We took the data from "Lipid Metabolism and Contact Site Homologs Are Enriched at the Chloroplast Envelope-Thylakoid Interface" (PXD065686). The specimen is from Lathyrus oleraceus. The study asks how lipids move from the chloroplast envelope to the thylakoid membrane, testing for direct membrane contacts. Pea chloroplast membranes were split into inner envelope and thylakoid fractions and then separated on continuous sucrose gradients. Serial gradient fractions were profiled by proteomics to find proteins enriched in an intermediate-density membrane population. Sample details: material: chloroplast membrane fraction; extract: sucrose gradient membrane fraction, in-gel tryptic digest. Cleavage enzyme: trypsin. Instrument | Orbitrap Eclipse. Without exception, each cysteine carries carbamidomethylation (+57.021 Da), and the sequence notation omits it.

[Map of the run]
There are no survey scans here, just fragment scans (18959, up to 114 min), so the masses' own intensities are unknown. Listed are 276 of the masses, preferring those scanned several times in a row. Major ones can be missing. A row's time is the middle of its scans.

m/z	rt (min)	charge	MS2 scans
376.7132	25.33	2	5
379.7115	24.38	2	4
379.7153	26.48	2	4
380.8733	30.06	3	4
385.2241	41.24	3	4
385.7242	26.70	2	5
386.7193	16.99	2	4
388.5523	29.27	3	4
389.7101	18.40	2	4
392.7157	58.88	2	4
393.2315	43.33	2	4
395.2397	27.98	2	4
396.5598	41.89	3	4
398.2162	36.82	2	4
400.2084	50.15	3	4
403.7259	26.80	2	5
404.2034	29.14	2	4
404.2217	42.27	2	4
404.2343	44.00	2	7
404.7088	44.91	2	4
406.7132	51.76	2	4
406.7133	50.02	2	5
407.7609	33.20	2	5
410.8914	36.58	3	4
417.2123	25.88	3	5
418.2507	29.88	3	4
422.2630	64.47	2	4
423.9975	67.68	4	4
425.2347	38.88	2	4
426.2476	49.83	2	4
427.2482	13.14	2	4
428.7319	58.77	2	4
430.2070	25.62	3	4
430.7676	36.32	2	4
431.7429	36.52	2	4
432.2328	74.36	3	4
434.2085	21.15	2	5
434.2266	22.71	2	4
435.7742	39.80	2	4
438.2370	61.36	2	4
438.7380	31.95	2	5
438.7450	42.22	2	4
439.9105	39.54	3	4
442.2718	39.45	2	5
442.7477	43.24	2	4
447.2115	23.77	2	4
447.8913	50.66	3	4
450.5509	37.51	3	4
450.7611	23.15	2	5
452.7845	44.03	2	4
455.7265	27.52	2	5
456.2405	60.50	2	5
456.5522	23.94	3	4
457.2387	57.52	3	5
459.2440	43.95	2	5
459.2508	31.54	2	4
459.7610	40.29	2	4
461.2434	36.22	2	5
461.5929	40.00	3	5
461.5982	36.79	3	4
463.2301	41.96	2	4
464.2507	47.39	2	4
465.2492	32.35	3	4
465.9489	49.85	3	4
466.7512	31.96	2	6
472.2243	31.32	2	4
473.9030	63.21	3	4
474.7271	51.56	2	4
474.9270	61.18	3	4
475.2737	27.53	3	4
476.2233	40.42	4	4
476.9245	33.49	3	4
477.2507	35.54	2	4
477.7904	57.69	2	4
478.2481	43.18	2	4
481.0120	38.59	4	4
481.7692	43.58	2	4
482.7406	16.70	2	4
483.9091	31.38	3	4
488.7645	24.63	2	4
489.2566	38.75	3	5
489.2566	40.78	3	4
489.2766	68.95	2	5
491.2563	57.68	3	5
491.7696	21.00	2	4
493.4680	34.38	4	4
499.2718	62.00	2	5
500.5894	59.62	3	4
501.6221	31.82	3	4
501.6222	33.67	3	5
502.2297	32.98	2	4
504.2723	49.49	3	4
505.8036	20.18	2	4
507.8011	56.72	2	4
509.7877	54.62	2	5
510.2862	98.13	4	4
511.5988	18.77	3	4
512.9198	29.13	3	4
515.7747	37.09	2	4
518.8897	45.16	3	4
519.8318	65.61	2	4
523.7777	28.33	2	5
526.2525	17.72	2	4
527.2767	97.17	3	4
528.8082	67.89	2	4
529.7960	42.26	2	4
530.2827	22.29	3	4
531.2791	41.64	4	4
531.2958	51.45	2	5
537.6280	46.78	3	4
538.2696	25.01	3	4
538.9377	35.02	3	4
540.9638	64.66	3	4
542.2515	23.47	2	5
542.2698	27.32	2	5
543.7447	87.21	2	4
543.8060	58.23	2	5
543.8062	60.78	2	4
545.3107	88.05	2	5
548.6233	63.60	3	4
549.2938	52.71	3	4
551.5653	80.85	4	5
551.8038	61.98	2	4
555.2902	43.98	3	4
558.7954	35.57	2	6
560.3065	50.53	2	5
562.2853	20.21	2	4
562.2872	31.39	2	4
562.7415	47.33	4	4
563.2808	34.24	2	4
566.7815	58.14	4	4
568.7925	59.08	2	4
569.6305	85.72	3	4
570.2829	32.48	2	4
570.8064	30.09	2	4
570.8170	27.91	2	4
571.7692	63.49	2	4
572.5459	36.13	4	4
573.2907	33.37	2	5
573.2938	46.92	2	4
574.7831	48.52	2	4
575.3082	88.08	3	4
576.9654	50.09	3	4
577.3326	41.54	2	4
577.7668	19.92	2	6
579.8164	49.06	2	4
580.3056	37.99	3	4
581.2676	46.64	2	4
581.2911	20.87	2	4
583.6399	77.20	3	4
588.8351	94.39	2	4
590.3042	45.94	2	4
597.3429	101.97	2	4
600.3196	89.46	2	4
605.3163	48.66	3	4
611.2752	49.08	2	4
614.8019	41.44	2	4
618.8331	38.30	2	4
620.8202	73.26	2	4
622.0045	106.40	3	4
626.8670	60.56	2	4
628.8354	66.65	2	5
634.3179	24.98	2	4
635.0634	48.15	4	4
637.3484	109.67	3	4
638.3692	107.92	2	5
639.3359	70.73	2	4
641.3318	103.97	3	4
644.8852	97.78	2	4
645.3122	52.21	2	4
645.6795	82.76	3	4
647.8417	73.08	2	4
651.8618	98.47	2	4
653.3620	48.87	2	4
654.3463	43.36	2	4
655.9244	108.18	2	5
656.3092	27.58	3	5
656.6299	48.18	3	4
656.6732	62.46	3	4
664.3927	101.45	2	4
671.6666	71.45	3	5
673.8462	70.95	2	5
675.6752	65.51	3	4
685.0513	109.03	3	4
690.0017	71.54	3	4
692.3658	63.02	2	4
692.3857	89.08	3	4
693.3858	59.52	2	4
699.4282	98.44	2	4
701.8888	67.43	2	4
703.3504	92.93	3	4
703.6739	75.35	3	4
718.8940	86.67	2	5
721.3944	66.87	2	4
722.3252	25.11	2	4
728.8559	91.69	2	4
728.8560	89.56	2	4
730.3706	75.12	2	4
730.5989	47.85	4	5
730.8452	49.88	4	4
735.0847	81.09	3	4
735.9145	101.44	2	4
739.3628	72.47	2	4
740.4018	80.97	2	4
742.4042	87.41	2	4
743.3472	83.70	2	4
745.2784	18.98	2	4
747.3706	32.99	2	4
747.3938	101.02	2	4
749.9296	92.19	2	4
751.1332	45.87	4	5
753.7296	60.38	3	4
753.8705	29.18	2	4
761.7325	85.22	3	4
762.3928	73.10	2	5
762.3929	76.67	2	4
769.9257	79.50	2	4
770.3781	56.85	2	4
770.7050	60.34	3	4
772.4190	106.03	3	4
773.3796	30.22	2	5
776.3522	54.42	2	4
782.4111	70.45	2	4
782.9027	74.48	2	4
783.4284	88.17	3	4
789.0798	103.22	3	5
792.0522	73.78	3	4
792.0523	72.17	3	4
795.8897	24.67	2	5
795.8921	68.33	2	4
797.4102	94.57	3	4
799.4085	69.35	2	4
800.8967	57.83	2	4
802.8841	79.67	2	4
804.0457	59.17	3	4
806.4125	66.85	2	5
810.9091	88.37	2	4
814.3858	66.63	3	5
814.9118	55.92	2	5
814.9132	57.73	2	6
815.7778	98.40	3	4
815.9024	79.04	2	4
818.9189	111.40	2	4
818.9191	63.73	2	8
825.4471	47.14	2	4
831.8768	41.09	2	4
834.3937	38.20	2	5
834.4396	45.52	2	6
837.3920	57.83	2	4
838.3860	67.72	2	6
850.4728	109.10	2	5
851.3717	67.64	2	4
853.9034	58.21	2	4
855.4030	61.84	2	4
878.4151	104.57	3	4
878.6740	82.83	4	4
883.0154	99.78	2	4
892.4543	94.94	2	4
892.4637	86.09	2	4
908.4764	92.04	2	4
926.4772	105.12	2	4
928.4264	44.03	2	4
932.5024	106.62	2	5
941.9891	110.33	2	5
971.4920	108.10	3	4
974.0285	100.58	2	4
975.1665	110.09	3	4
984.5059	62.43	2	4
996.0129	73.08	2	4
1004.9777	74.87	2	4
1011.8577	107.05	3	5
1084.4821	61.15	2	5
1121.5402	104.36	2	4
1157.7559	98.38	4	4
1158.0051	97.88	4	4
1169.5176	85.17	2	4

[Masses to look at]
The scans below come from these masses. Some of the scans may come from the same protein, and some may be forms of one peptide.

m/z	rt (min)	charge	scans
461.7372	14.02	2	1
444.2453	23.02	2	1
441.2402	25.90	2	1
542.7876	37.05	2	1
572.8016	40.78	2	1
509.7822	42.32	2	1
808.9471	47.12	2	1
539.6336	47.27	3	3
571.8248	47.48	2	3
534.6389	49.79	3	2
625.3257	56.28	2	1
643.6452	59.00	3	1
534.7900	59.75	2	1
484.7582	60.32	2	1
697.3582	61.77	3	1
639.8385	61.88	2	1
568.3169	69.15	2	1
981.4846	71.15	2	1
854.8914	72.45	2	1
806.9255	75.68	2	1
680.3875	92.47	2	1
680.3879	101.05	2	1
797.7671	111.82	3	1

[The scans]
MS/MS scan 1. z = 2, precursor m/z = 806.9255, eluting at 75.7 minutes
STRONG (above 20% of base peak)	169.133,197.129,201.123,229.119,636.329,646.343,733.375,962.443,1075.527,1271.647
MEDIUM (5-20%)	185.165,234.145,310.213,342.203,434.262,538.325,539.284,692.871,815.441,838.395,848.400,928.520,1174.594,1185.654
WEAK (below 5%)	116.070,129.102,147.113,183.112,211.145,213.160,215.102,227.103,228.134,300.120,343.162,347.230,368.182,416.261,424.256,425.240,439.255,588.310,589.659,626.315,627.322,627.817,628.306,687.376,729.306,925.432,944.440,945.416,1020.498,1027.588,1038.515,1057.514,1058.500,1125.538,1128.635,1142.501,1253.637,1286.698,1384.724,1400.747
Peptide: VEIPVINDSPDSLSK, probability 99%
What each peak is: y1 = 147.113 | y2 = 234.145 | y3 = 347.230 | y4 = 434.262 | y6 = 646.343 | y7 = 733.375 | y8 = 848.400 | y9 = 962.443 | y10 = 1075.527 | y11 = 1174.594 | y12 = 1271.647 | y12^2 = 636.329 | y13 = 1384.724 | y13^2 = 692.871 | b2 = 229.119 | b3 = 342.203 | b4 = 439.255 | b5 = 538.325 | y1-H2O = 129.102 | y9-H2O = 944.440 | y9-NH3 = 945.416 | y10-H2O = 1057.514 | y10-NH3 = 1058.500 | y12-H2O = 1253.637 | y12-H2O^2 = 627.322 | y12-NH3^2 = 627.817 | a2 = 201.123 | internal-PV-CO = 169.133 | internal-VI-CO = 185.165 | internal-PV = 197.129 | internal-IP = 211.145 | internal-VI = 213.160 | internal-IN = 228.134 | internal-DSP = 300.120 | internal-IPV = 310.213 | internal-IND = 343.162 | internal-PVIN = 424.256 | internal-PVIND = 539.284 | internal-PVINDS = 626.315

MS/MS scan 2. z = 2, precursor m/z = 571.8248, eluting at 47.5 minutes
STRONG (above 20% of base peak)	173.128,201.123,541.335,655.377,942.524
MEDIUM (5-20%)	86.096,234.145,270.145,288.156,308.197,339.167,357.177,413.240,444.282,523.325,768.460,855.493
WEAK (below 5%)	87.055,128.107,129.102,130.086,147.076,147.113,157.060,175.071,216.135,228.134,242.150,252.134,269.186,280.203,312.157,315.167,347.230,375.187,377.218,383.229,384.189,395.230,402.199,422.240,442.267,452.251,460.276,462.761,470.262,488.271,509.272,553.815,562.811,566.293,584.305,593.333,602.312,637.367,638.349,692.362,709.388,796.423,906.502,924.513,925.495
Peptide: SLSSLNPPISK, probability 99%
What each peak is: y1 = 147.113 | y2 = 234.145 | y3 = 347.230 | y4 = 444.282 | y5 = 541.335 | y6 = 655.377 | y7 = 768.460 | y8 = 855.493 | y9 = 942.524 | b2 = 201.123 | b3 = 288.156 | b4 = 375.187 | b5 = 488.271 | b6 = 602.312 | b8 = 796.423 | y1-H2O = 129.102 | y1-NH3 = 130.086 | y2-H2O = 216.135 | y5-H2O = 523.325 | y6-H2O = 637.367 | y6-NH3 = 638.349 | y9-H2O = 924.513 | y9-NH3 = 925.495 | y9-H2O^2 = 462.761 | b3-H2O = 270.145 | b4-H2O = 357.177 | b5-H2O = 470.262 | b6-H2O = 584.305 | a2 = 173.128 | a5 = 460.276 | internal-SS-CO = 147.076 | internal-SS-H2O = 157.060 | internal-SS = 175.071 | internal-LN = 228.134 | internal-PPI = 308.197 | internal-SLN = 315.167 | internal-PPIS = 395.230 | internal-SSLN = 402.199 | internal-LNPP = 422.240 | immonium L/I = 86.096 | immonium N = 87.055

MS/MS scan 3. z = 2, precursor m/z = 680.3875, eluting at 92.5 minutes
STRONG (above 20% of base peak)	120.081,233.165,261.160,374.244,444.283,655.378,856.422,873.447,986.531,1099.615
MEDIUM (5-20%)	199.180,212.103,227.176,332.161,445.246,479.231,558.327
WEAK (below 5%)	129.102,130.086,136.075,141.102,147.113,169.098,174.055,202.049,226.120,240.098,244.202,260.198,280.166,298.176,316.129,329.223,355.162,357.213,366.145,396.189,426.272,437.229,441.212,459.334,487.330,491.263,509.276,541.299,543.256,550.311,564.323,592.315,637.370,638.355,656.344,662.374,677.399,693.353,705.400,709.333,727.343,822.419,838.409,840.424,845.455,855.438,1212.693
Peptide: FLILW[+31.9898]PNPSLK, probability 90%
What each peak is: y1 = 147.113 | y2 = 260.198 | y4 = 444.283 | y5 = 558.327 | y6 = 655.378 | y7 = 873.447 | y7^2 = 437.229 | y8 = 986.531 | y9 = 1099.615 | y9^2 = 550.311 | y10 = 1212.693 | b2 = 261.160 | b3 = 374.244 | b4 = 487.330 | b5 = 705.400 | y1-H2O = 129.102 | y1-NH3 = 130.086 | y3-H2O = 329.223 | y4-H2O = 426.272 | y5-NH3 = 541.299 | y6-H2O = 637.370 | y6-NH3 = 638.355 | y7-H2O = 855.438 | y7-NH3 = 856.422 | a2 = 233.165 | a4 = 459.334 | a5 = 677.399 | internal-LI-CO = 199.180 | internal-PN = 212.103 | internal-LI = 227.176 | internal-PSL-H2O = 280.166 | internal-PSL = 298.176 | internal-W[+31.9898]P = 316.129 | internal-LW[+31.9898] = 332.161 | internal-PNPS = 396.189 | internal-ILW[+31.9898] = 445.246 | internal-PNPSL = 509.276 | internal-LW[+31.9898]PN = 543.256 | immonium F = 120.081

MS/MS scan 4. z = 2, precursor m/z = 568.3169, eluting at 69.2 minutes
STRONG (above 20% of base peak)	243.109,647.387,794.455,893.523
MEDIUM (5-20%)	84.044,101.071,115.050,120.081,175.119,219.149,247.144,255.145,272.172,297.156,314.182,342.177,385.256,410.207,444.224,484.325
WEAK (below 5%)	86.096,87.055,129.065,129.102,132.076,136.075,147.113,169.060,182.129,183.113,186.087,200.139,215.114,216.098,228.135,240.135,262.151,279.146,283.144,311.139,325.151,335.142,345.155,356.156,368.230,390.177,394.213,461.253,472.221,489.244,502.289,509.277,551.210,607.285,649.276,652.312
Peptide: GGQVFYVLPR, probability 99%
What each peak is: y1 = 175.119 | y2 = 272.172 | y3 = 385.256 | y4 = 484.325 | y5 = 647.387 | y6 = 794.455 | y7 = 893.523 | b2 = 115.050 | b3 = 243.109 | b4 = 342.177 | b5 = 489.244 | b6 = 652.312 | y2-NH3 = 255.145 | y3-NH3 = 368.230 | b4-NH3 = 325.151 | b5-NH3 = 472.221 | a2 = 87.055 | a3 = 215.114 | a4 = 314.182 | a5 = 461.253 | internal-GQ = 186.087 | internal-QV-CO = 200.139 | internal-VF-CO = 219.149 | internal-QV = 228.135 | internal-VF = 247.144 | internal-FY-CO = 283.144 | internal-FY = 311.139 | internal-VFY = 410.207 | internal-VFYV = 509.277 | immonium Q-NH3 = 84.044 | immonium L/I = 86.096 | immonium Q = 101.071 | immonium F = 120.081 | immonium Y = 136.075

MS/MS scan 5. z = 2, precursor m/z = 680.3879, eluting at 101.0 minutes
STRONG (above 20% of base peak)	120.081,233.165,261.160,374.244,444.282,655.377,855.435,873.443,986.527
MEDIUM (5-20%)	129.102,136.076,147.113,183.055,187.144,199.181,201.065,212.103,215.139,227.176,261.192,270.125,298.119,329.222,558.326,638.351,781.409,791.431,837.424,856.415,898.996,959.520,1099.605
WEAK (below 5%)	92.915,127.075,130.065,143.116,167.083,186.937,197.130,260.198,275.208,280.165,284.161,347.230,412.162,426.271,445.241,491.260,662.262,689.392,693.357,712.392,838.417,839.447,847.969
The same precursor as scan 3, but 9 min later. Shared peaks include scan 3's y1, y2, y4, y5, y6, y7, y8 and y9.
Peptide: FLILW[+31.9898]PNPSLK, probability 90%
What each peak is: y1 = 147.113 | y2 = 260.198 | y3 = 347.230 | y4 = 444.282 | y5 = 558.326 | y6 = 655.377 | y7 = 873.443 | y8 = 986.527 | y9 = 1099.605 | b2 = 261.160 | b3 = 374.244 | y1-H2O = 129.102 | y3-H2O = 329.222 | y4-H2O = 426.271 | y6-NH3 = 638.351 | y7-H2O = 855.435 | y7-NH3 = 856.415 | a2 = 233.165 | internal-LI-CO = 199.181 | internal-PN = 212.103 | internal-LI = 227.176 | immonium F = 120.081

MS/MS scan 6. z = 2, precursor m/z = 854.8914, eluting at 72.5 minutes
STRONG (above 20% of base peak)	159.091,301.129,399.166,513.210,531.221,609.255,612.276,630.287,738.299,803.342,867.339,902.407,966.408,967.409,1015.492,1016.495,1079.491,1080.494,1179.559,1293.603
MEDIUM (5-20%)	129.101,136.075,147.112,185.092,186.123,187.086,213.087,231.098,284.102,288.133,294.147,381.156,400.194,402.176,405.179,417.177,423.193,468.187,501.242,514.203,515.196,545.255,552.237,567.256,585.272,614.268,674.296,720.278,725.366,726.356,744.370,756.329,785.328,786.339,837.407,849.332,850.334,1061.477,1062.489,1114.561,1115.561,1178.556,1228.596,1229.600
Peptide: ETWNVLVEEGEEM[+15.9949]K, probability 99%
What each peak is: y1 = 147.112 | y2 = 294.147 | y3 = 423.193 | y4 = 552.237 | y5 = 609.255 | y6 = 738.299 | y7 = 867.339 | y8 = 966.408 | y9 = 1079.491 | y10 = 1178.556 | b2 = 231.098 | b3 = 417.177 | b4 = 531.221 | b5 = 630.287 | y1-H2O = 129.101 | y3-H2O = 405.179 | y5-CH4SO = 545.255 | y6-CH4SO = 674.296 | y6-H2O = 720.278 | y7-CH4SO = 803.342 | y7-H2O = 849.332 | y8-CH4SO = 902.407 | y9-CH4SO = 1015.492 | y9-H2O = 1061.477 | y10-CH4SO = 1114.561 | b2-H2O = 213.087 | b3-H2O = 399.166 | b4-H2O = 513.210 | b5-H2O = 612.276 | b6-H2O = 725.366 | internal-TW = 288.133 | internal-WN = 301.129 | internal-TWN = 402.176 | internal-TWNV = 501.242 | immonium W = 159.091 | y7-H2O 13C = 850.334 | y8 13C = 967.409 | y9-H2O 13C = 1062.489

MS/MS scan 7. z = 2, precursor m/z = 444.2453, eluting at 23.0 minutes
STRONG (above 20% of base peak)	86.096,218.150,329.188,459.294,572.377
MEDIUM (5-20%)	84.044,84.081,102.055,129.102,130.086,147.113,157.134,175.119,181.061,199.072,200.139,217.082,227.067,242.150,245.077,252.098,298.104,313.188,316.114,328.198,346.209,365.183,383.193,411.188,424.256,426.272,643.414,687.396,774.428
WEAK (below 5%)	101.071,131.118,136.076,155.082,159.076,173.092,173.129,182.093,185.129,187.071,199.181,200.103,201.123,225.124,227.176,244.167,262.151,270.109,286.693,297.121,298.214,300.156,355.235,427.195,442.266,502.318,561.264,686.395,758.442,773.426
Peptide: EDAILQAK, probability 99%
What each peak is: y1 = 147.113 | y2 = 218.150 | y3 = 346.209 | y4 = 459.294 | y5 = 572.377 | y5^2 = 286.693 | y6 = 643.414 | y7 = 758.442 | b2 = 245.077 | b3 = 316.114 | y1-H2O = 129.102 | y1-NH3 = 130.086 | y2-H2O = 200.139 | y2-NH3 = 201.123 | y3-H2O = 328.198 | y4-NH3 = 442.266 | b2-H2O = 227.067 | b3-H2O = 298.104 | b4-H2O = 411.188 | a1 = 102.055 | a2 = 217.082 | internal-AI-CO = 157.134 | internal-DA-CO = 159.076 | internal-AI = 185.129 | internal-DA = 187.071 | internal-IL-CO = 199.181 | internal-QA = 200.103 | internal-IL = 227.176 | internal-LQ = 242.150 | internal-AIL = 298.214 | internal-DAI = 300.156 | internal-LQA = 313.188 | internal-ILQ = 355.235 | internal-AILQ = 426.272 | immonium E-H2O = 84.044 | immonium K-NH3 = 84.081 | immonium L/I = 86.096 | immonium Q = 101.071

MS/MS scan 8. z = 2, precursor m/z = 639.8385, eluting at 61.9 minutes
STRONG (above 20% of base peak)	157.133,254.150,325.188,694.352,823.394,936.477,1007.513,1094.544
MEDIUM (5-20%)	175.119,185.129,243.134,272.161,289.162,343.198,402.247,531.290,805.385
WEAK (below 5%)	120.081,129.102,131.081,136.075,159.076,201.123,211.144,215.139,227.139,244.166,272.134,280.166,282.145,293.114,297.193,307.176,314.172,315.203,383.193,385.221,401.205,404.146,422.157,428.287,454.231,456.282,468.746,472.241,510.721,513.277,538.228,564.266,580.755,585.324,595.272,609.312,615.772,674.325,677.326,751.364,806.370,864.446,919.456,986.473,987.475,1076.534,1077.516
Peptide: AISAIEYELNR, probability 99%
What each peak is: y1 = 175.119 | y2 = 289.162 | y3 = 402.247 | y4 = 531.290 | y5 = 694.352 | y6 = 823.394 | y7 = 936.477 | y7^2 = 468.746 | y8 = 1007.513 | y9 = 1094.544 | b2 = 185.129 | b3 = 272.161 | b4 = 343.198 | b5 = 456.282 | b6 = 585.324 | y2-NH3 = 272.134 | y3-NH3 = 385.221 | y4-H2O = 513.277 | y5-NH3 = 677.326 | y6-H2O = 805.385 | y6-NH3 = 806.370 | y7-NH3 = 919.456 | y9-H2O = 1076.534 | y9-NH3 = 1077.516 | b3-H2O = 254.150 | b4-H2O = 325.188 | a2 = 157.133 | a3 = 244.166 | a4 = 315.203 | a5 = 428.287 | internal-SA-CO = 131.081 | internal-SA = 159.076 | internal-IS = 201.123 | internal-IE-CO = 215.139 | internal-IE = 243.134 | internal-EY = 293.114 | internal-AIE = 314.172 | internal-SAIE = 401.205 | internal-EYE-H2O = 404.146 | internal-EYE = 422.157 | immonium Y = 136.075

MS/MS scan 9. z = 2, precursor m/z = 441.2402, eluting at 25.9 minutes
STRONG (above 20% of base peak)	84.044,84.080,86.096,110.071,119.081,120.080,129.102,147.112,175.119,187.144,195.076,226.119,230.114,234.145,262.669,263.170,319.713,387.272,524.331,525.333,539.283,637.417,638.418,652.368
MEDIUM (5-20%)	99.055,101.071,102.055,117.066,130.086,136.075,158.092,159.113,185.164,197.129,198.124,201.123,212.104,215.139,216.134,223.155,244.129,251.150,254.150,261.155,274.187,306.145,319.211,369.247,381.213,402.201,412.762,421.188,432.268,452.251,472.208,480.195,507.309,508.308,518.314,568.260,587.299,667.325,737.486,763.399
Peptide: TQLSAFSK, probability 99%
What each peak is: y1 = 147.112 | y2 = 234.145 | y3 = 381.213 | y4 = 452.251 | y5 = 539.283 | y6 = 652.368 | b2 = 230.114 | y1-H2O = 129.102 | y1-NH3 = 130.086 | y2-H2O = 216.134 | y7-NH3 = 763.399 | b2-H2O = 212.104 | internal-SAF = 306.145 | immonium Q-NH3 = 84.044 | immonium K-NH3 = 84.080 | immonium L/I = 86.096 | immonium Q = 101.071 | immonium F = 120.080
Further peaks fit a co-eluting peptide: GSVIHLVR (2+), giving y1 = 175.119 | b3 = 244.129 | y2 = 274.187 | y3 = 387.272 | y4 = 524.331 | y5 = 637.417

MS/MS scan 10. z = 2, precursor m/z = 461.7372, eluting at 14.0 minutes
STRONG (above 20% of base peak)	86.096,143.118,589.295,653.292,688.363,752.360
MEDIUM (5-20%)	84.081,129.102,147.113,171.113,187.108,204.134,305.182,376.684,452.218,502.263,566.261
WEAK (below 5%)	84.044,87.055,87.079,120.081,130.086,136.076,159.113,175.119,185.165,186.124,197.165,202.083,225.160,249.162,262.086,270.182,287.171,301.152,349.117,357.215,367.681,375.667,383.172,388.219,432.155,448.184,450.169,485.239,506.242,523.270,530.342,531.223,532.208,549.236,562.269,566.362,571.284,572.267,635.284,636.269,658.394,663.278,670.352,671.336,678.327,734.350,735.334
Peptide: GLVSNM[+15.9949]TGK, probability 99%
What each peak is: y1 = 147.113 | y2 = 204.134 | y3 = 305.182 | y4 = 452.218 | y5 = 566.261 | y6 = 653.292 | y7 = 752.360 | y7^2 = 376.684 | b2 = 171.113 | b3 = 270.182 | b4 = 357.215 | y1-H2O = 129.102 | y1-NH3 = 130.086 | y2-H2O = 186.124 | y2-NH3 = 187.108 | y3-H2O = 287.171 | y4-CH4SO = 388.219 | y5-CH4SO = 502.263 | y5-NH3 = 549.236 | y6-CH4SO = 589.295 | y6-H2O = 635.284 | y6-NH3 = 636.269 | y7-CH4SO = 688.363 | y7-H2O = 734.350 | y7-NH3 = 735.334 | y7-H2O^2 = 367.681 | a2 = 143.118 | internal-SN = 202.083 | internal-NM[+15.9949] = 262.086 | internal-VSN = 301.152 | internal-SNM[+15.9949] = 349.117 | internal-VSNM[+15.9949] = 448.184 | internal-SNM[+15.9949]T = 450.169 | immonium K-NH3 = 84.081 | immonium L/I = 86.096 | immonium N = 87.055

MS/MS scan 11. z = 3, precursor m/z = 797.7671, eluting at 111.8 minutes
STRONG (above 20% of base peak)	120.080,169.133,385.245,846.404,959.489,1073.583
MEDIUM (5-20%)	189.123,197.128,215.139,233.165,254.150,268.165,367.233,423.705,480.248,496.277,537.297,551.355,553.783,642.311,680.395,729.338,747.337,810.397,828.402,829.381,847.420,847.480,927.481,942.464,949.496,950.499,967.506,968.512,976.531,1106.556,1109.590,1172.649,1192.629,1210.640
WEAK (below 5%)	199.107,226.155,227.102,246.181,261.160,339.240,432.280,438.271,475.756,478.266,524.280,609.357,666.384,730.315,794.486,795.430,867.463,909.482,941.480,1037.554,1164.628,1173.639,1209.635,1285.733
Peptide: M[+15.9949]LNSADVVIFLVPESSQLSVVK, probability 90%
What each peak is: y2 = 246.181 | y4 = 432.280 | y8 = 847.480 | y9 = 976.531 | y10 = 1073.583 | y10^2 = 537.297 | y11 = 1172.649 | y12 = 1285.733 | b7 = 747.337 | b8 = 846.404 | b9 = 959.489 | b10 = 1106.556 | b2-CH4SO = 197.128 | b7-NH3 = 730.315 | b8-H2O = 828.402 | b8-NH3 = 829.381 | b9-H2O = 941.480 | b9-NH3 = 942.464 | internal-PE-CO = 199.107 | internal-PE = 227.102 | internal-IF-CO = 233.165 | internal-IF = 261.160 | internal-PESSQL = 642.311 | immonium F = 120.080
Further peaks fit a co-eluting peptide: ELPGVLALDEATPVAV (2+), giving y2 = 189.123 | y4 = 385.245 | b5 = 496.277 | b6 = 609.357 | b7 = 680.395 | b10 = 1037.554 | b12 = 1209.635

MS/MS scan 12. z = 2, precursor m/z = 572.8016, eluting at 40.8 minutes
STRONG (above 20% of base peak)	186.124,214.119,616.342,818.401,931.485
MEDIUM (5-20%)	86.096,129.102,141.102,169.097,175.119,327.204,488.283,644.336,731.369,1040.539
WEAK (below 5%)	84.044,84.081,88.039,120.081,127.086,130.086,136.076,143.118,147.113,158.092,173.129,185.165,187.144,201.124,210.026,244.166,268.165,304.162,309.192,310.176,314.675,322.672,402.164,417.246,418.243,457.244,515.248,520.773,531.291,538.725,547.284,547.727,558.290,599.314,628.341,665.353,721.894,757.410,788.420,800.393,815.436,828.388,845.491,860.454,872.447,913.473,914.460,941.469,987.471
Peptide: NVLSDQALER, probability 99%
What each peak is: y1 = 175.119 | y2 = 304.162 | y3 = 417.246 | y4 = 488.283 | y5 = 616.342 | y6 = 731.369 | y7 = 818.401 | y8 = 931.485 | b2 = 214.119 | b3 = 327.204 | y1-NH3 = 158.092 | y5-NH3 = 599.314 | y7-H2O = 800.393 | y8-H2O = 913.473 | y8-NH3 = 914.460 | y8-H2O^2 = 457.244 | b3-H2O = 309.192 | b3-NH3 = 310.176 | a2 = 186.124 | internal-LS-CO = 173.129 | internal-LS = 201.124 | internal-SDQA = 402.164 | immonium E-H2O = 84.044 | immonium L/I = 86.096 | immonium D = 88.039

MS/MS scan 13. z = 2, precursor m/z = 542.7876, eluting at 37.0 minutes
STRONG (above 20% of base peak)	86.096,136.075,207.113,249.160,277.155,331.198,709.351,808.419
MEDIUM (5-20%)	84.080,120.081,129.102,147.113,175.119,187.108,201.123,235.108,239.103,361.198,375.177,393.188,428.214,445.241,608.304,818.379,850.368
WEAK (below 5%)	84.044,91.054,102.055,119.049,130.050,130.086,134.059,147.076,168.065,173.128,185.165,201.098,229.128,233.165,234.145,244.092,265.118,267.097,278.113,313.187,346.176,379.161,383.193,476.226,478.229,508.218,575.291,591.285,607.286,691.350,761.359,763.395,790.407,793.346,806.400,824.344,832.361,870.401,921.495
Peptide: YIVTYNPSK, probability 99%
What each peak is: y1 = 147.113 | y2 = 234.145 | y3 = 331.198 | y4 = 445.241 | y5 = 608.304 | y6 = 709.351 | y7 = 808.419 | b2 = 277.155 | y1-H2O = 129.102 | y1-NH3 = 130.086 | y3-H2O = 313.187 | y4-NH3 = 428.214 | y6-H2O^2 = 346.176 | y7-H2O = 790.407 | a2 = 249.160 | internal-VT-CO = 173.128 | internal-VT = 201.123 | internal-TY = 265.118 | internal-YN = 278.113 | internal-TYN = 379.161 | internal-VTYN = 478.229 | immonium K-NH3 = 84.080 | immonium L/I = 86.096 | immonium Y = 136.075

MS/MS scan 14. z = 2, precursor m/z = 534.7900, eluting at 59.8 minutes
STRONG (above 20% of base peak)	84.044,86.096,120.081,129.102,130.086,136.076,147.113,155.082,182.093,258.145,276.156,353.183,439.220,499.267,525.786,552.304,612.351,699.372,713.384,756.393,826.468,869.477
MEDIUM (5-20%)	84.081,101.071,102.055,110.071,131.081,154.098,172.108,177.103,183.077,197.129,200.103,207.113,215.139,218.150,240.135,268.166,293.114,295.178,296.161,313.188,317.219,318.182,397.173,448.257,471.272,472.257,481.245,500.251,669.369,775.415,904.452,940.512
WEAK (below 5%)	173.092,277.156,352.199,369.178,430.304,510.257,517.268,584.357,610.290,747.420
Peptide: QALGFIYEK, probability 99%
What each peak is: y1 = 147.113 | y2 = 276.156 | y3 = 439.220 | y4 = 552.304 | y5 = 699.372 | y6 = 756.393 | y7 = 869.477 | y8 = 940.512 | b2 = 200.103 | b3 = 313.188 | y1-H2O = 129.102 | y1-NH3 = 130.086 | y2-H2O = 258.145 | b2-H2O = 182.093 | b2-NH3 = 183.077 | b3-H2O = 295.178 | b3-NH3 = 296.161 | b4-H2O = 352.199 | b4-NH3 = 353.183 | b5-H2O = 499.267 | b5-NH3 = 500.251 | b6-H2O = 612.351 | b7-H2O = 775.415 | b8-H2O = 904.452 | a1 = 101.071 | a2 = 172.108 | precursor-H2O^2 = 525.786 | internal-IY = 277.156 | internal-YE = 293.114 | internal-LGF = 318.182 | internal-GFIY = 481.245 | immonium E-H2O = 84.044 | immonium K-NH3 = 84.081 | immonium L/I = 86.096 | immonium E = 102.055 | immonium F = 120.081 | immonium Y = 136.076

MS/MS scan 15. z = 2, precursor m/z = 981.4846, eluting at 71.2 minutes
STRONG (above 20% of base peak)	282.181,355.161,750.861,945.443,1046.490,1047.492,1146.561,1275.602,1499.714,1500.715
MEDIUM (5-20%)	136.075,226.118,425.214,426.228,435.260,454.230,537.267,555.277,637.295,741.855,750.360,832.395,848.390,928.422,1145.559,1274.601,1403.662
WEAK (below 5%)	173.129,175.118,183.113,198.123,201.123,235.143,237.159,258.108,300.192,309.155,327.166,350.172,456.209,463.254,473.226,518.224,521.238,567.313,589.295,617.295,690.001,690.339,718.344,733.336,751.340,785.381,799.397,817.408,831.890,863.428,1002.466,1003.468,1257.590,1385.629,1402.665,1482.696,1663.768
Peptide: ISVYPQEVTPPNPDSYR, probability 99%
What each peak is: y1 = 175.118 | y3 = 425.214 | y5 = 637.295 | y6 = 751.340 | y7 = 848.390 | y8 = 945.443 | y8^2 = 473.226 | y9 = 1046.490 | y10 = 1145.559 | y11 = 1274.601 | y12 = 1402.665 | y13 = 1499.714 | y13^2 = 750.360 | y14^2 = 831.890 | b2 = 201.123 | b3 = 300.192 | b4 = 463.254 | b7 = 817.408 | y8-NH3 = 928.422 | y12-NH3 = 1385.629 | y13-NH3 = 1482.696 | b2-H2O = 183.113 | b3-H2O = 282.181 | b7-H2O = 799.397 | a2 = 173.129 | a4 = 435.260 | internal-PQ-CO = 198.123 | internal-PQ = 226.118 | internal-QE = 258.108 | internal-PPN = 309.155 | internal-SVY = 350.172 | internal-PQE = 355.161 | internal-PQEV = 454.230 | internal-YPQE = 518.224 | internal-PPNPD = 521.238 | internal-PQEVT = 555.277 | immonium Y = 136.075 | y9 13C = 1047.492 | y10 13C = 1146.561

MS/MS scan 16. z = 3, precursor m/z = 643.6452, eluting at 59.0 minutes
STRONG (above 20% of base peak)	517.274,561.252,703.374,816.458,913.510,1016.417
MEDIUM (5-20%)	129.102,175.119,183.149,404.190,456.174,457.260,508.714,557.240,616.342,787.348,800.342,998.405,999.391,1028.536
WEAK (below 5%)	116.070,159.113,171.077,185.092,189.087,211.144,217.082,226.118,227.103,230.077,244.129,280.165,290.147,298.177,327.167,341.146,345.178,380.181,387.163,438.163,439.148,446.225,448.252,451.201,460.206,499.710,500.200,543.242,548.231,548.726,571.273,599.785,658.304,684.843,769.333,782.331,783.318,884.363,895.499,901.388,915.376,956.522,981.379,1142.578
Peptide: TDKTDPENDPISVLNDR, probability 99%
What each peak is: y1 = 175.119 | y2 = 290.147 | y3 = 404.190 | y4 = 517.274 | y5 = 616.342 | y6 = 703.374 | y7 = 816.458 | y8 = 913.510 | y8^2 = 457.260 | y9 = 1028.536 | y10 = 1142.578 | y12^2 = 684.843 | b2 = 217.082 | b3 = 345.178 | b4 = 446.225 | b5 = 561.252 | b6 = 658.304 | b7 = 787.348 | b8 = 901.388 | b8^2 = 451.201 | b9 = 1016.417 | b9^2 = 508.714 | b10^2 = 557.240 | y3-NH3 = 387.163 | y8-H2O = 895.499 | y8-H2O^2 = 448.252 | b3-H2O = 327.167 | b5-H2O = 543.242 | b7-H2O = 769.333 | b8-NH3 = 884.363 | b9-H2O = 998.405 | b9-NH3 = 999.391 | b9-H2O^2 = 499.710 | b9-NH3^2 = 500.200 | b10-H2O^2 = 548.231 | b10-NH3^2 = 548.726 | a2 = 189.087 | internal-PI-CO = 183.149 | internal-PI = 211.144 | internal-PE = 227.103 | internal-ND = 230.077 | internal-DK = 244.129 | internal-PIS-H2O = 280.165 | internal-PIS = 298.177 | internal-PEN = 341.146 | internal-DPEN = 456.174 | internal-DKTD = 460.206

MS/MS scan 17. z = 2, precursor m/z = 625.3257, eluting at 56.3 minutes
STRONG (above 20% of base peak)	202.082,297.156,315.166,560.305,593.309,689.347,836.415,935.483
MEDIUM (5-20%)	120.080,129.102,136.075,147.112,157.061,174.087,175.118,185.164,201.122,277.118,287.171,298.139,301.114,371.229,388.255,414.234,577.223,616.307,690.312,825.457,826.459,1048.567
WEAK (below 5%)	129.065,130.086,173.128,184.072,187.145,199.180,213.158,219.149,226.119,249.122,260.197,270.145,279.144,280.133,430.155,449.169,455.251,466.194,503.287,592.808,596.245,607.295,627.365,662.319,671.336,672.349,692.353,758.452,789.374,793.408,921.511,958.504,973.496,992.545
Peptide: NSLVFEGDQIK, probability 99%
What each peak is: y1 = 147.112 | y2 = 260.197 | y3 = 388.255 | y4 = 503.287 | y5 = 560.305 | y6 = 689.347 | y7 = 836.415 | y8 = 935.483 | y9 = 1048.567 | b2 = 202.082 | b3 = 315.166 | b4 = 414.234 | y1-H2O = 129.102 | y1-NH3 = 130.086 | y3-NH3 = 371.229 | y6-H2O = 671.336 | b2-H2O = 184.072 | b3-H2O = 297.156 | b3-NH3 = 298.139 | a2 = 174.087 | a3 = 287.171 | internal-SL-CO = 173.128 | internal-LV-CO = 185.164 | internal-SL = 201.122 | internal-LV = 213.158 | internal-FE-CO = 249.122 | internal-FE = 277.118 | internal-GDQ = 301.114 | internal-EGDQ = 430.155 | internal-FEGD = 449.169 | immonium F = 120.080

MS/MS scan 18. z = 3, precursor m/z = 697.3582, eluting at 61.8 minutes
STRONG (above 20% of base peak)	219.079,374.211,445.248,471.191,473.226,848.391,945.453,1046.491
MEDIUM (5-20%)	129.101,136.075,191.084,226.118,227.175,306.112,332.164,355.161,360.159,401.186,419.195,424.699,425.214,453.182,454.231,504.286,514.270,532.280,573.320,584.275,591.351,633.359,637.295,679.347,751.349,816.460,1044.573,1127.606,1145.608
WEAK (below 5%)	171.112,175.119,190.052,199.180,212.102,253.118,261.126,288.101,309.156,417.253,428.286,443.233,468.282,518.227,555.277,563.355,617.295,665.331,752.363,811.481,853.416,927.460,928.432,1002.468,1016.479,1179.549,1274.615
Relative to scan 15, this peptide measures about 128.10 Da heavier. Shared peaks include scan 15's y3, y5, y6, y7, y8, y8^2, y9 and y11. Shifted by that mass: scan 15's b3 to 428.286 (b4 here), b4 to 591.351 (b5 here).
Peptide: KISVYPQEVTPPNPDSYR, probability 99%
What each peak is: y1 = 175.119 | y3 = 425.214 | y5 = 637.295 | y6 = 751.349 | y7 = 848.391 | y7^2 = 424.699 | y8 = 945.453 | y8^2 = 473.226 | y9 = 1046.491 | y11 = 1274.615 | b4 = 428.286 | b5 = 591.351 | b7 = 816.460 | b9 = 1044.573 | b10 = 1145.608 | b10^2 = 573.320 | y8-NH3 = 928.432 | b9-NH3^2 = 514.270 | b10-H2O = 1127.606 | a5 = 563.355 | internal-PN = 212.102 | internal-PQ = 226.118 | internal-YP = 261.126 | internal-PPN = 309.156 | internal-PQE = 355.161 | internal-PQEV = 454.231 | internal-YPQE = 518.227 | internal-PQEVT = 555.277 | immonium Y = 136.075

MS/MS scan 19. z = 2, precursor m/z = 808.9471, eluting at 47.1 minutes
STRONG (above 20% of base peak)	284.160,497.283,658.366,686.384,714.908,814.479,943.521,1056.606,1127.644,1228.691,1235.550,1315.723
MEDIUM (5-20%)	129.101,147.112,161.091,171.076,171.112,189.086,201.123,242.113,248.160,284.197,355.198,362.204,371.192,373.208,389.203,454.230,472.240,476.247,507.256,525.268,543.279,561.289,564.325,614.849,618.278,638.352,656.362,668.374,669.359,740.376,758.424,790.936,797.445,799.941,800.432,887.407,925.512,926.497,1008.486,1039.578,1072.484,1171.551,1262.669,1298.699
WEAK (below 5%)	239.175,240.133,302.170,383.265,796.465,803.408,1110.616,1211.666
Peptide: TSLSTALEKPLNNTK, probability 99%
What each peak is: y1 = 147.112 | y2 = 248.160 | y3 = 362.204 | y4 = 476.247 | y6 = 686.384 | y7 = 814.479 | y8 = 943.521 | y9 = 1056.606 | y10 = 1127.644 | y10^2 = 564.325 | y11 = 1228.691 | y11^2 = 614.849 | y12 = 1315.723 | y12^2 = 658.366 | y13^2 = 714.908 | y14^2 = 758.424 | b2 = 189.086 | b3 = 302.170 | b4 = 389.203 | b6 = 561.289 | b8 = 803.408 | y1-H2O = 129.101 | y6-H2O = 668.374 | y6-NH3 = 669.359 | y7-H2O = 796.465 | y7-NH3 = 797.445 | y8-H2O = 925.512 | y8-NH3 = 926.497 | y9-NH3 = 1039.578 | y10-NH3 = 1110.616 | y11-NH3 = 1211.666 | y12-NH3 = 1298.699 | b2-H2O = 171.076 | b3-H2O = 284.160 | b4-H2O = 371.192 | b5-H2O = 472.240 | b6-H2O = 543.279 | b7-H2O = 656.362 | a2 = 161.091 | precursor-H2O^2 = 799.941 | precursor-NH3^2 = 800.432 | internal-SL = 201.123 | internal-EKP = 355.198 | internal-LSTA = 373.208

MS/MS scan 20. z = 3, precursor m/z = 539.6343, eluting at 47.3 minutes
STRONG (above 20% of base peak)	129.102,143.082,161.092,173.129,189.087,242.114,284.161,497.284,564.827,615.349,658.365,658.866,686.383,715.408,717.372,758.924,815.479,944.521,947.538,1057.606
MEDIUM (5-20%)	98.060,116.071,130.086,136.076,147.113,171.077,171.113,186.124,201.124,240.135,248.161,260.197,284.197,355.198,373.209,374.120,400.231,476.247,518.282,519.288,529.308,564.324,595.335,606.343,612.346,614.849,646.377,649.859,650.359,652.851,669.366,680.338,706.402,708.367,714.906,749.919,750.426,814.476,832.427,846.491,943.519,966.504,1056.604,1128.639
The same neutral mass as scan 19, in a different charge state and at about the same time. The peaks in common include that scan's y6, y7, y8, y9, y10^2, y11^2, y12^2 and y13^2.
Peptide: TSLSTALEKPLNNTK, probability 99%
What each peak is: y1 = 147.113 | y2 = 248.161 | y4 = 476.247 | y6 = 686.383 | y7 = 814.476 | y8 = 943.519 | y9 = 1056.604 | y10^2 = 564.324 | y11^2 = 614.849 | y12^2 = 658.365 | y13^2 = 714.906 | b2 = 189.087 | y1-H2O = 129.102 | y1-NH3 = 130.086 | y2-NH3^2 = 116.071 | b2-H2O = 171.077 | b3-H2O = 284.161 | a2 = 161.092 | internal-EKP = 355.198 | internal-LSTA = 373.209

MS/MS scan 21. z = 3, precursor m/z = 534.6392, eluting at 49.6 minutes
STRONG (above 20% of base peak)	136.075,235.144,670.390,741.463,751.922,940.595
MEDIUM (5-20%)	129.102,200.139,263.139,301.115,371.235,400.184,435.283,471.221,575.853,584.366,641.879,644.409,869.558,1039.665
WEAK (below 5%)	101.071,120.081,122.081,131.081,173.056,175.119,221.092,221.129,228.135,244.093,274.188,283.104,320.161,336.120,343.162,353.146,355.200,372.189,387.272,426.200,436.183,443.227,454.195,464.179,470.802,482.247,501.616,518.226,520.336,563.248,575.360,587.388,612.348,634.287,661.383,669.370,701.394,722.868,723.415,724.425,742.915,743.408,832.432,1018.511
Peptide: VYGDQVAKPGSIIVR, probability 99%
What each peak is: y1 = 175.119 | y2 = 274.188 | y3 = 387.272 | y5 = 587.388 | y6 = 644.409 | y7 = 741.463 | y7^2 = 371.235 | y8 = 869.558 | y8^2 = 435.283 | y9 = 940.595 | y9^2 = 470.802 | y10 = 1039.665 | y10^2 = 520.336 | y11^2 = 584.366 | y12^2 = 641.879 | y13^2 = 670.390 | y14^2 = 751.922 | y14^3 = 501.616 | b2 = 263.139 | b3 = 320.161 | b5 = 563.248 | y11-H2O^2 = 575.360 | y11-NH3^2 = 575.853 | y13-H2O^2 = 661.383 | y14-H2O^2 = 742.915 | y14-NH3^2 = 743.408 | a2 = 235.144 | internal-GD = 173.056 | internal-AK = 200.139 | internal-YG = 221.092 | internal-QV = 228.135 | internal-DQ = 244.093 | internal-GDQ = 301.115 | internal-YGD = 336.120 | internal-DQV = 343.162 | internal-PGSI = 355.200 | internal-GDQV = 400.184 | internal-YGDQ = 464.179 | immonium Q = 101.071 | immonium Y = 136.075
Further peaks fit a co-eluting peptide: SAPESIWYGPDRPK (3+), giving y5 = 612.348 | y6 = 669.370 | y7 = 832.432 | y8 = 1018.511

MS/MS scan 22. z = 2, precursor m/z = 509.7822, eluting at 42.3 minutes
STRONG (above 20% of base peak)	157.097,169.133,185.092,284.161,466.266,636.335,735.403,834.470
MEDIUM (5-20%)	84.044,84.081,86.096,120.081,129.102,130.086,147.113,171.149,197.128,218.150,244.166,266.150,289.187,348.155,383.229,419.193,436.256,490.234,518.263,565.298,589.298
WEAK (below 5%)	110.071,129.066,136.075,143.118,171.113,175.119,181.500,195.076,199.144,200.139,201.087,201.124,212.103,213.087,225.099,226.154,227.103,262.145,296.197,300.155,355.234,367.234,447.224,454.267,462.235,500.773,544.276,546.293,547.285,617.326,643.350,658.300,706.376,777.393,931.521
Peptide: SPVVAEFAAK, probability 99%
What each peak is: y1 = 147.113 | y2 = 218.150 | y3 = 289.187 | y4 = 436.256 | y5 = 565.298 | y6 = 636.335 | y7 = 735.403 | y8 = 834.470 | y9 = 931.521 | y9^2 = 466.266 | b2 = 185.092 | b3 = 284.161 | b4 = 383.229 | b5 = 454.267 | y1-H2O = 129.102 | y1-NH3 = 130.086 | y2-H2O = 200.139 | y2-NH3 = 201.124 | y5-H2O = 547.285 | b3-H2O = 266.150 | a2 = 157.097 | a4 = 355.234 | precursor-H2O^2 = 500.773 | internal-VA-CO = 143.118 | internal-PV-CO = 169.133 | internal-VA = 171.113 | internal-VV-CO = 171.149 | internal-PV = 197.128 | internal-VV = 199.144 | internal-AE = 201.087 | internal-PVV = 296.197 | internal-VAE = 300.155 | internal-AEF = 348.155 | internal-PVVA = 367.234 | internal-AEFA = 419.193 | internal-VAEF = 447.224 | internal-PVVAEF = 643.350 | immonium E-H2O = 84.044 | immonium K-NH3 = 84.081 | immonium F = 120.081

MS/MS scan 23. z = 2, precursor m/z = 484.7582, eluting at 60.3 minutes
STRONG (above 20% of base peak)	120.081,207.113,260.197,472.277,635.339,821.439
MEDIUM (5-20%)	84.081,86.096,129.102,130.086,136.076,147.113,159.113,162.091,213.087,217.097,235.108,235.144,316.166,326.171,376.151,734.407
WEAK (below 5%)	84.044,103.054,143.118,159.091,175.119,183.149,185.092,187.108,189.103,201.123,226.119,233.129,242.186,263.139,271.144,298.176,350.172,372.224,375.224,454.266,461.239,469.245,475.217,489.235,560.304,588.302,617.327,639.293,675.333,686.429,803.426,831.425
Peptide: FSVYPDIK, probability 99%
What each peak is: y1 = 147.113 | y2 = 260.197 | y3 = 375.224 | y4 = 472.277 | y5 = 635.339 | y6 = 734.407 | y7 = 821.439 | b2 = 235.108 | y1-H2O = 129.102 | y1-NH3 = 130.086 | y2-H2O = 242.186 | y4-H2O = 454.266 | y5-H2O = 617.327 | y7-H2O = 803.426 | b2-H2O = 217.097 | b3-H2O = 316.166 | a2 = 207.113 | internal-SV-CO = 159.113 | internal-PD-CO = 185.092 | internal-SV = 187.108 | internal-PD = 213.087 | internal-VY-CO = 235.144 | internal-VY = 263.139 | internal-PDI = 326.171 | internal-SVY = 350.172 | internal-YPD = 376.151 | internal-VYPD = 475.217 | internal-YPDI = 489.235 | immonium K-NH3 = 84.081 | immonium L/I = 86.096 | immonium F = 120.081 | immonium Y = 136.076

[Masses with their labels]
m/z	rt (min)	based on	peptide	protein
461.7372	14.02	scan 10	GLVSNM[+15.9949]TGK	DUF1995 domain-containing protein (A0A9D4X4Q5)
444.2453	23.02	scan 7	EDAILQAK	DUF1995 domain-containing protein (A0A9D4X4Q5)
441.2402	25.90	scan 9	TQLSAFSK	Uncharacterized protein (A0A9D4XV02)
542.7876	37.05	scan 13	YIVTYNPSK	Protein root UVB sensitive 6 (A0A9D4X413)
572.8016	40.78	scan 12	NVLSDQALER	Uncharacterized protein (A0A9D4XV02)
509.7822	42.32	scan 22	SPVVAEFAAK	Uncharacterized protein (A0A9D4XV02)
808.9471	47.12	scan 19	TSLSTALEKPLNNTK	DUF1995 domain-containing protein (A0A9D4X4Q5)
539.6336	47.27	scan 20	TSLSTALEKPLNNTK	DUF1995 domain-containing protein (A0A9D4X4Q5)
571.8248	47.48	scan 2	SLSSLNPPISK	DUF1995 domain-containing protein (A0A9D4X4Q5)
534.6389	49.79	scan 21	VYGDQVAKPGSIIVR	Large ribosomal subunit protein bL27c (A0A9D5AM20)
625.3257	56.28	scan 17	NSLVFEGDQIK	Uncharacterized protein (A0A9D4XV02)
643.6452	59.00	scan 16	TDKTDPENDPISVLNDR	Uncharacterized protein (A0A9D4XV02)
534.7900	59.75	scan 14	QALGFIYEK	Large ribosomal subunit protein bL17c (A0A9D5AH55)
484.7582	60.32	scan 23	FSVYPDIK	Uncharacterized protein (A0A9D4XV02)
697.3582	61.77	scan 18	KISVYPQEVTPPNPDSYR	Large ribosomal subunit protein bL27c (A0A9D5AM20)
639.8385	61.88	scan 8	AISAIEYELNR	Uncharacterized protein (A0A9D4XV02)
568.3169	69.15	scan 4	GGQVFYVLPR	Uncharacterized protein (A0A9D4XV02)
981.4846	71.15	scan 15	ISVYPQEVTPPNPDSYR	Large ribosomal subunit protein bL27c (A0A9D5AM20)
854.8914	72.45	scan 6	ETWNVLVEEGEEM[+15.9949]K	DUF1995 domain-containing protein (A0A9D4X4Q5)
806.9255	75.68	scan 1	VEIPVINDSPDSLSK	DUF1995 domain-containing protein (A0A9D4X4Q5)
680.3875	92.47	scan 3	FLILW[+31.9898]PNPSLK	DUF1995 domain-containing protein (A0A9D4X4Q5)
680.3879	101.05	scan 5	FLILW[+31.9898]PNPSLK	DUF1995 domain-containing protein (A0A9D4X4Q5)
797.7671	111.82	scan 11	M[+15.9949]LNSADVVIFLVPESSQLSVVK	DUF1995 domain-containing protein (A0A9D4X4Q5)

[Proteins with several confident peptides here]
- Scans 1, 2, 3, 5, 6, 7, 10, 11, 19 and 20: 8 peptides of DUF1995 domain-containing protein (KIW84_057013, A0A9D4X4Q5). These scans cover residues 70-103, 118-132, 154-164, 194-215, 285-298 and 335-343 of its 344 residues.
- Scans 4, 8, 9, 12, 16, 17, 22 and 23: 8 peptides of Uncharacterized protein (KIW84_033081, A0A9D4XV02). These scans cover residues 69-85, 257-266, 344-351, 460-467, 470-490, 592-601 and 781-791 of its 831 residues.
- Scans 15, 18 and 21: 3 peptides of Large ribosomal subunit protein bL27c (KIW84_056036, A0A9D5AM20). These scans cover residues 82-96 and 135-152 of its 198 residues.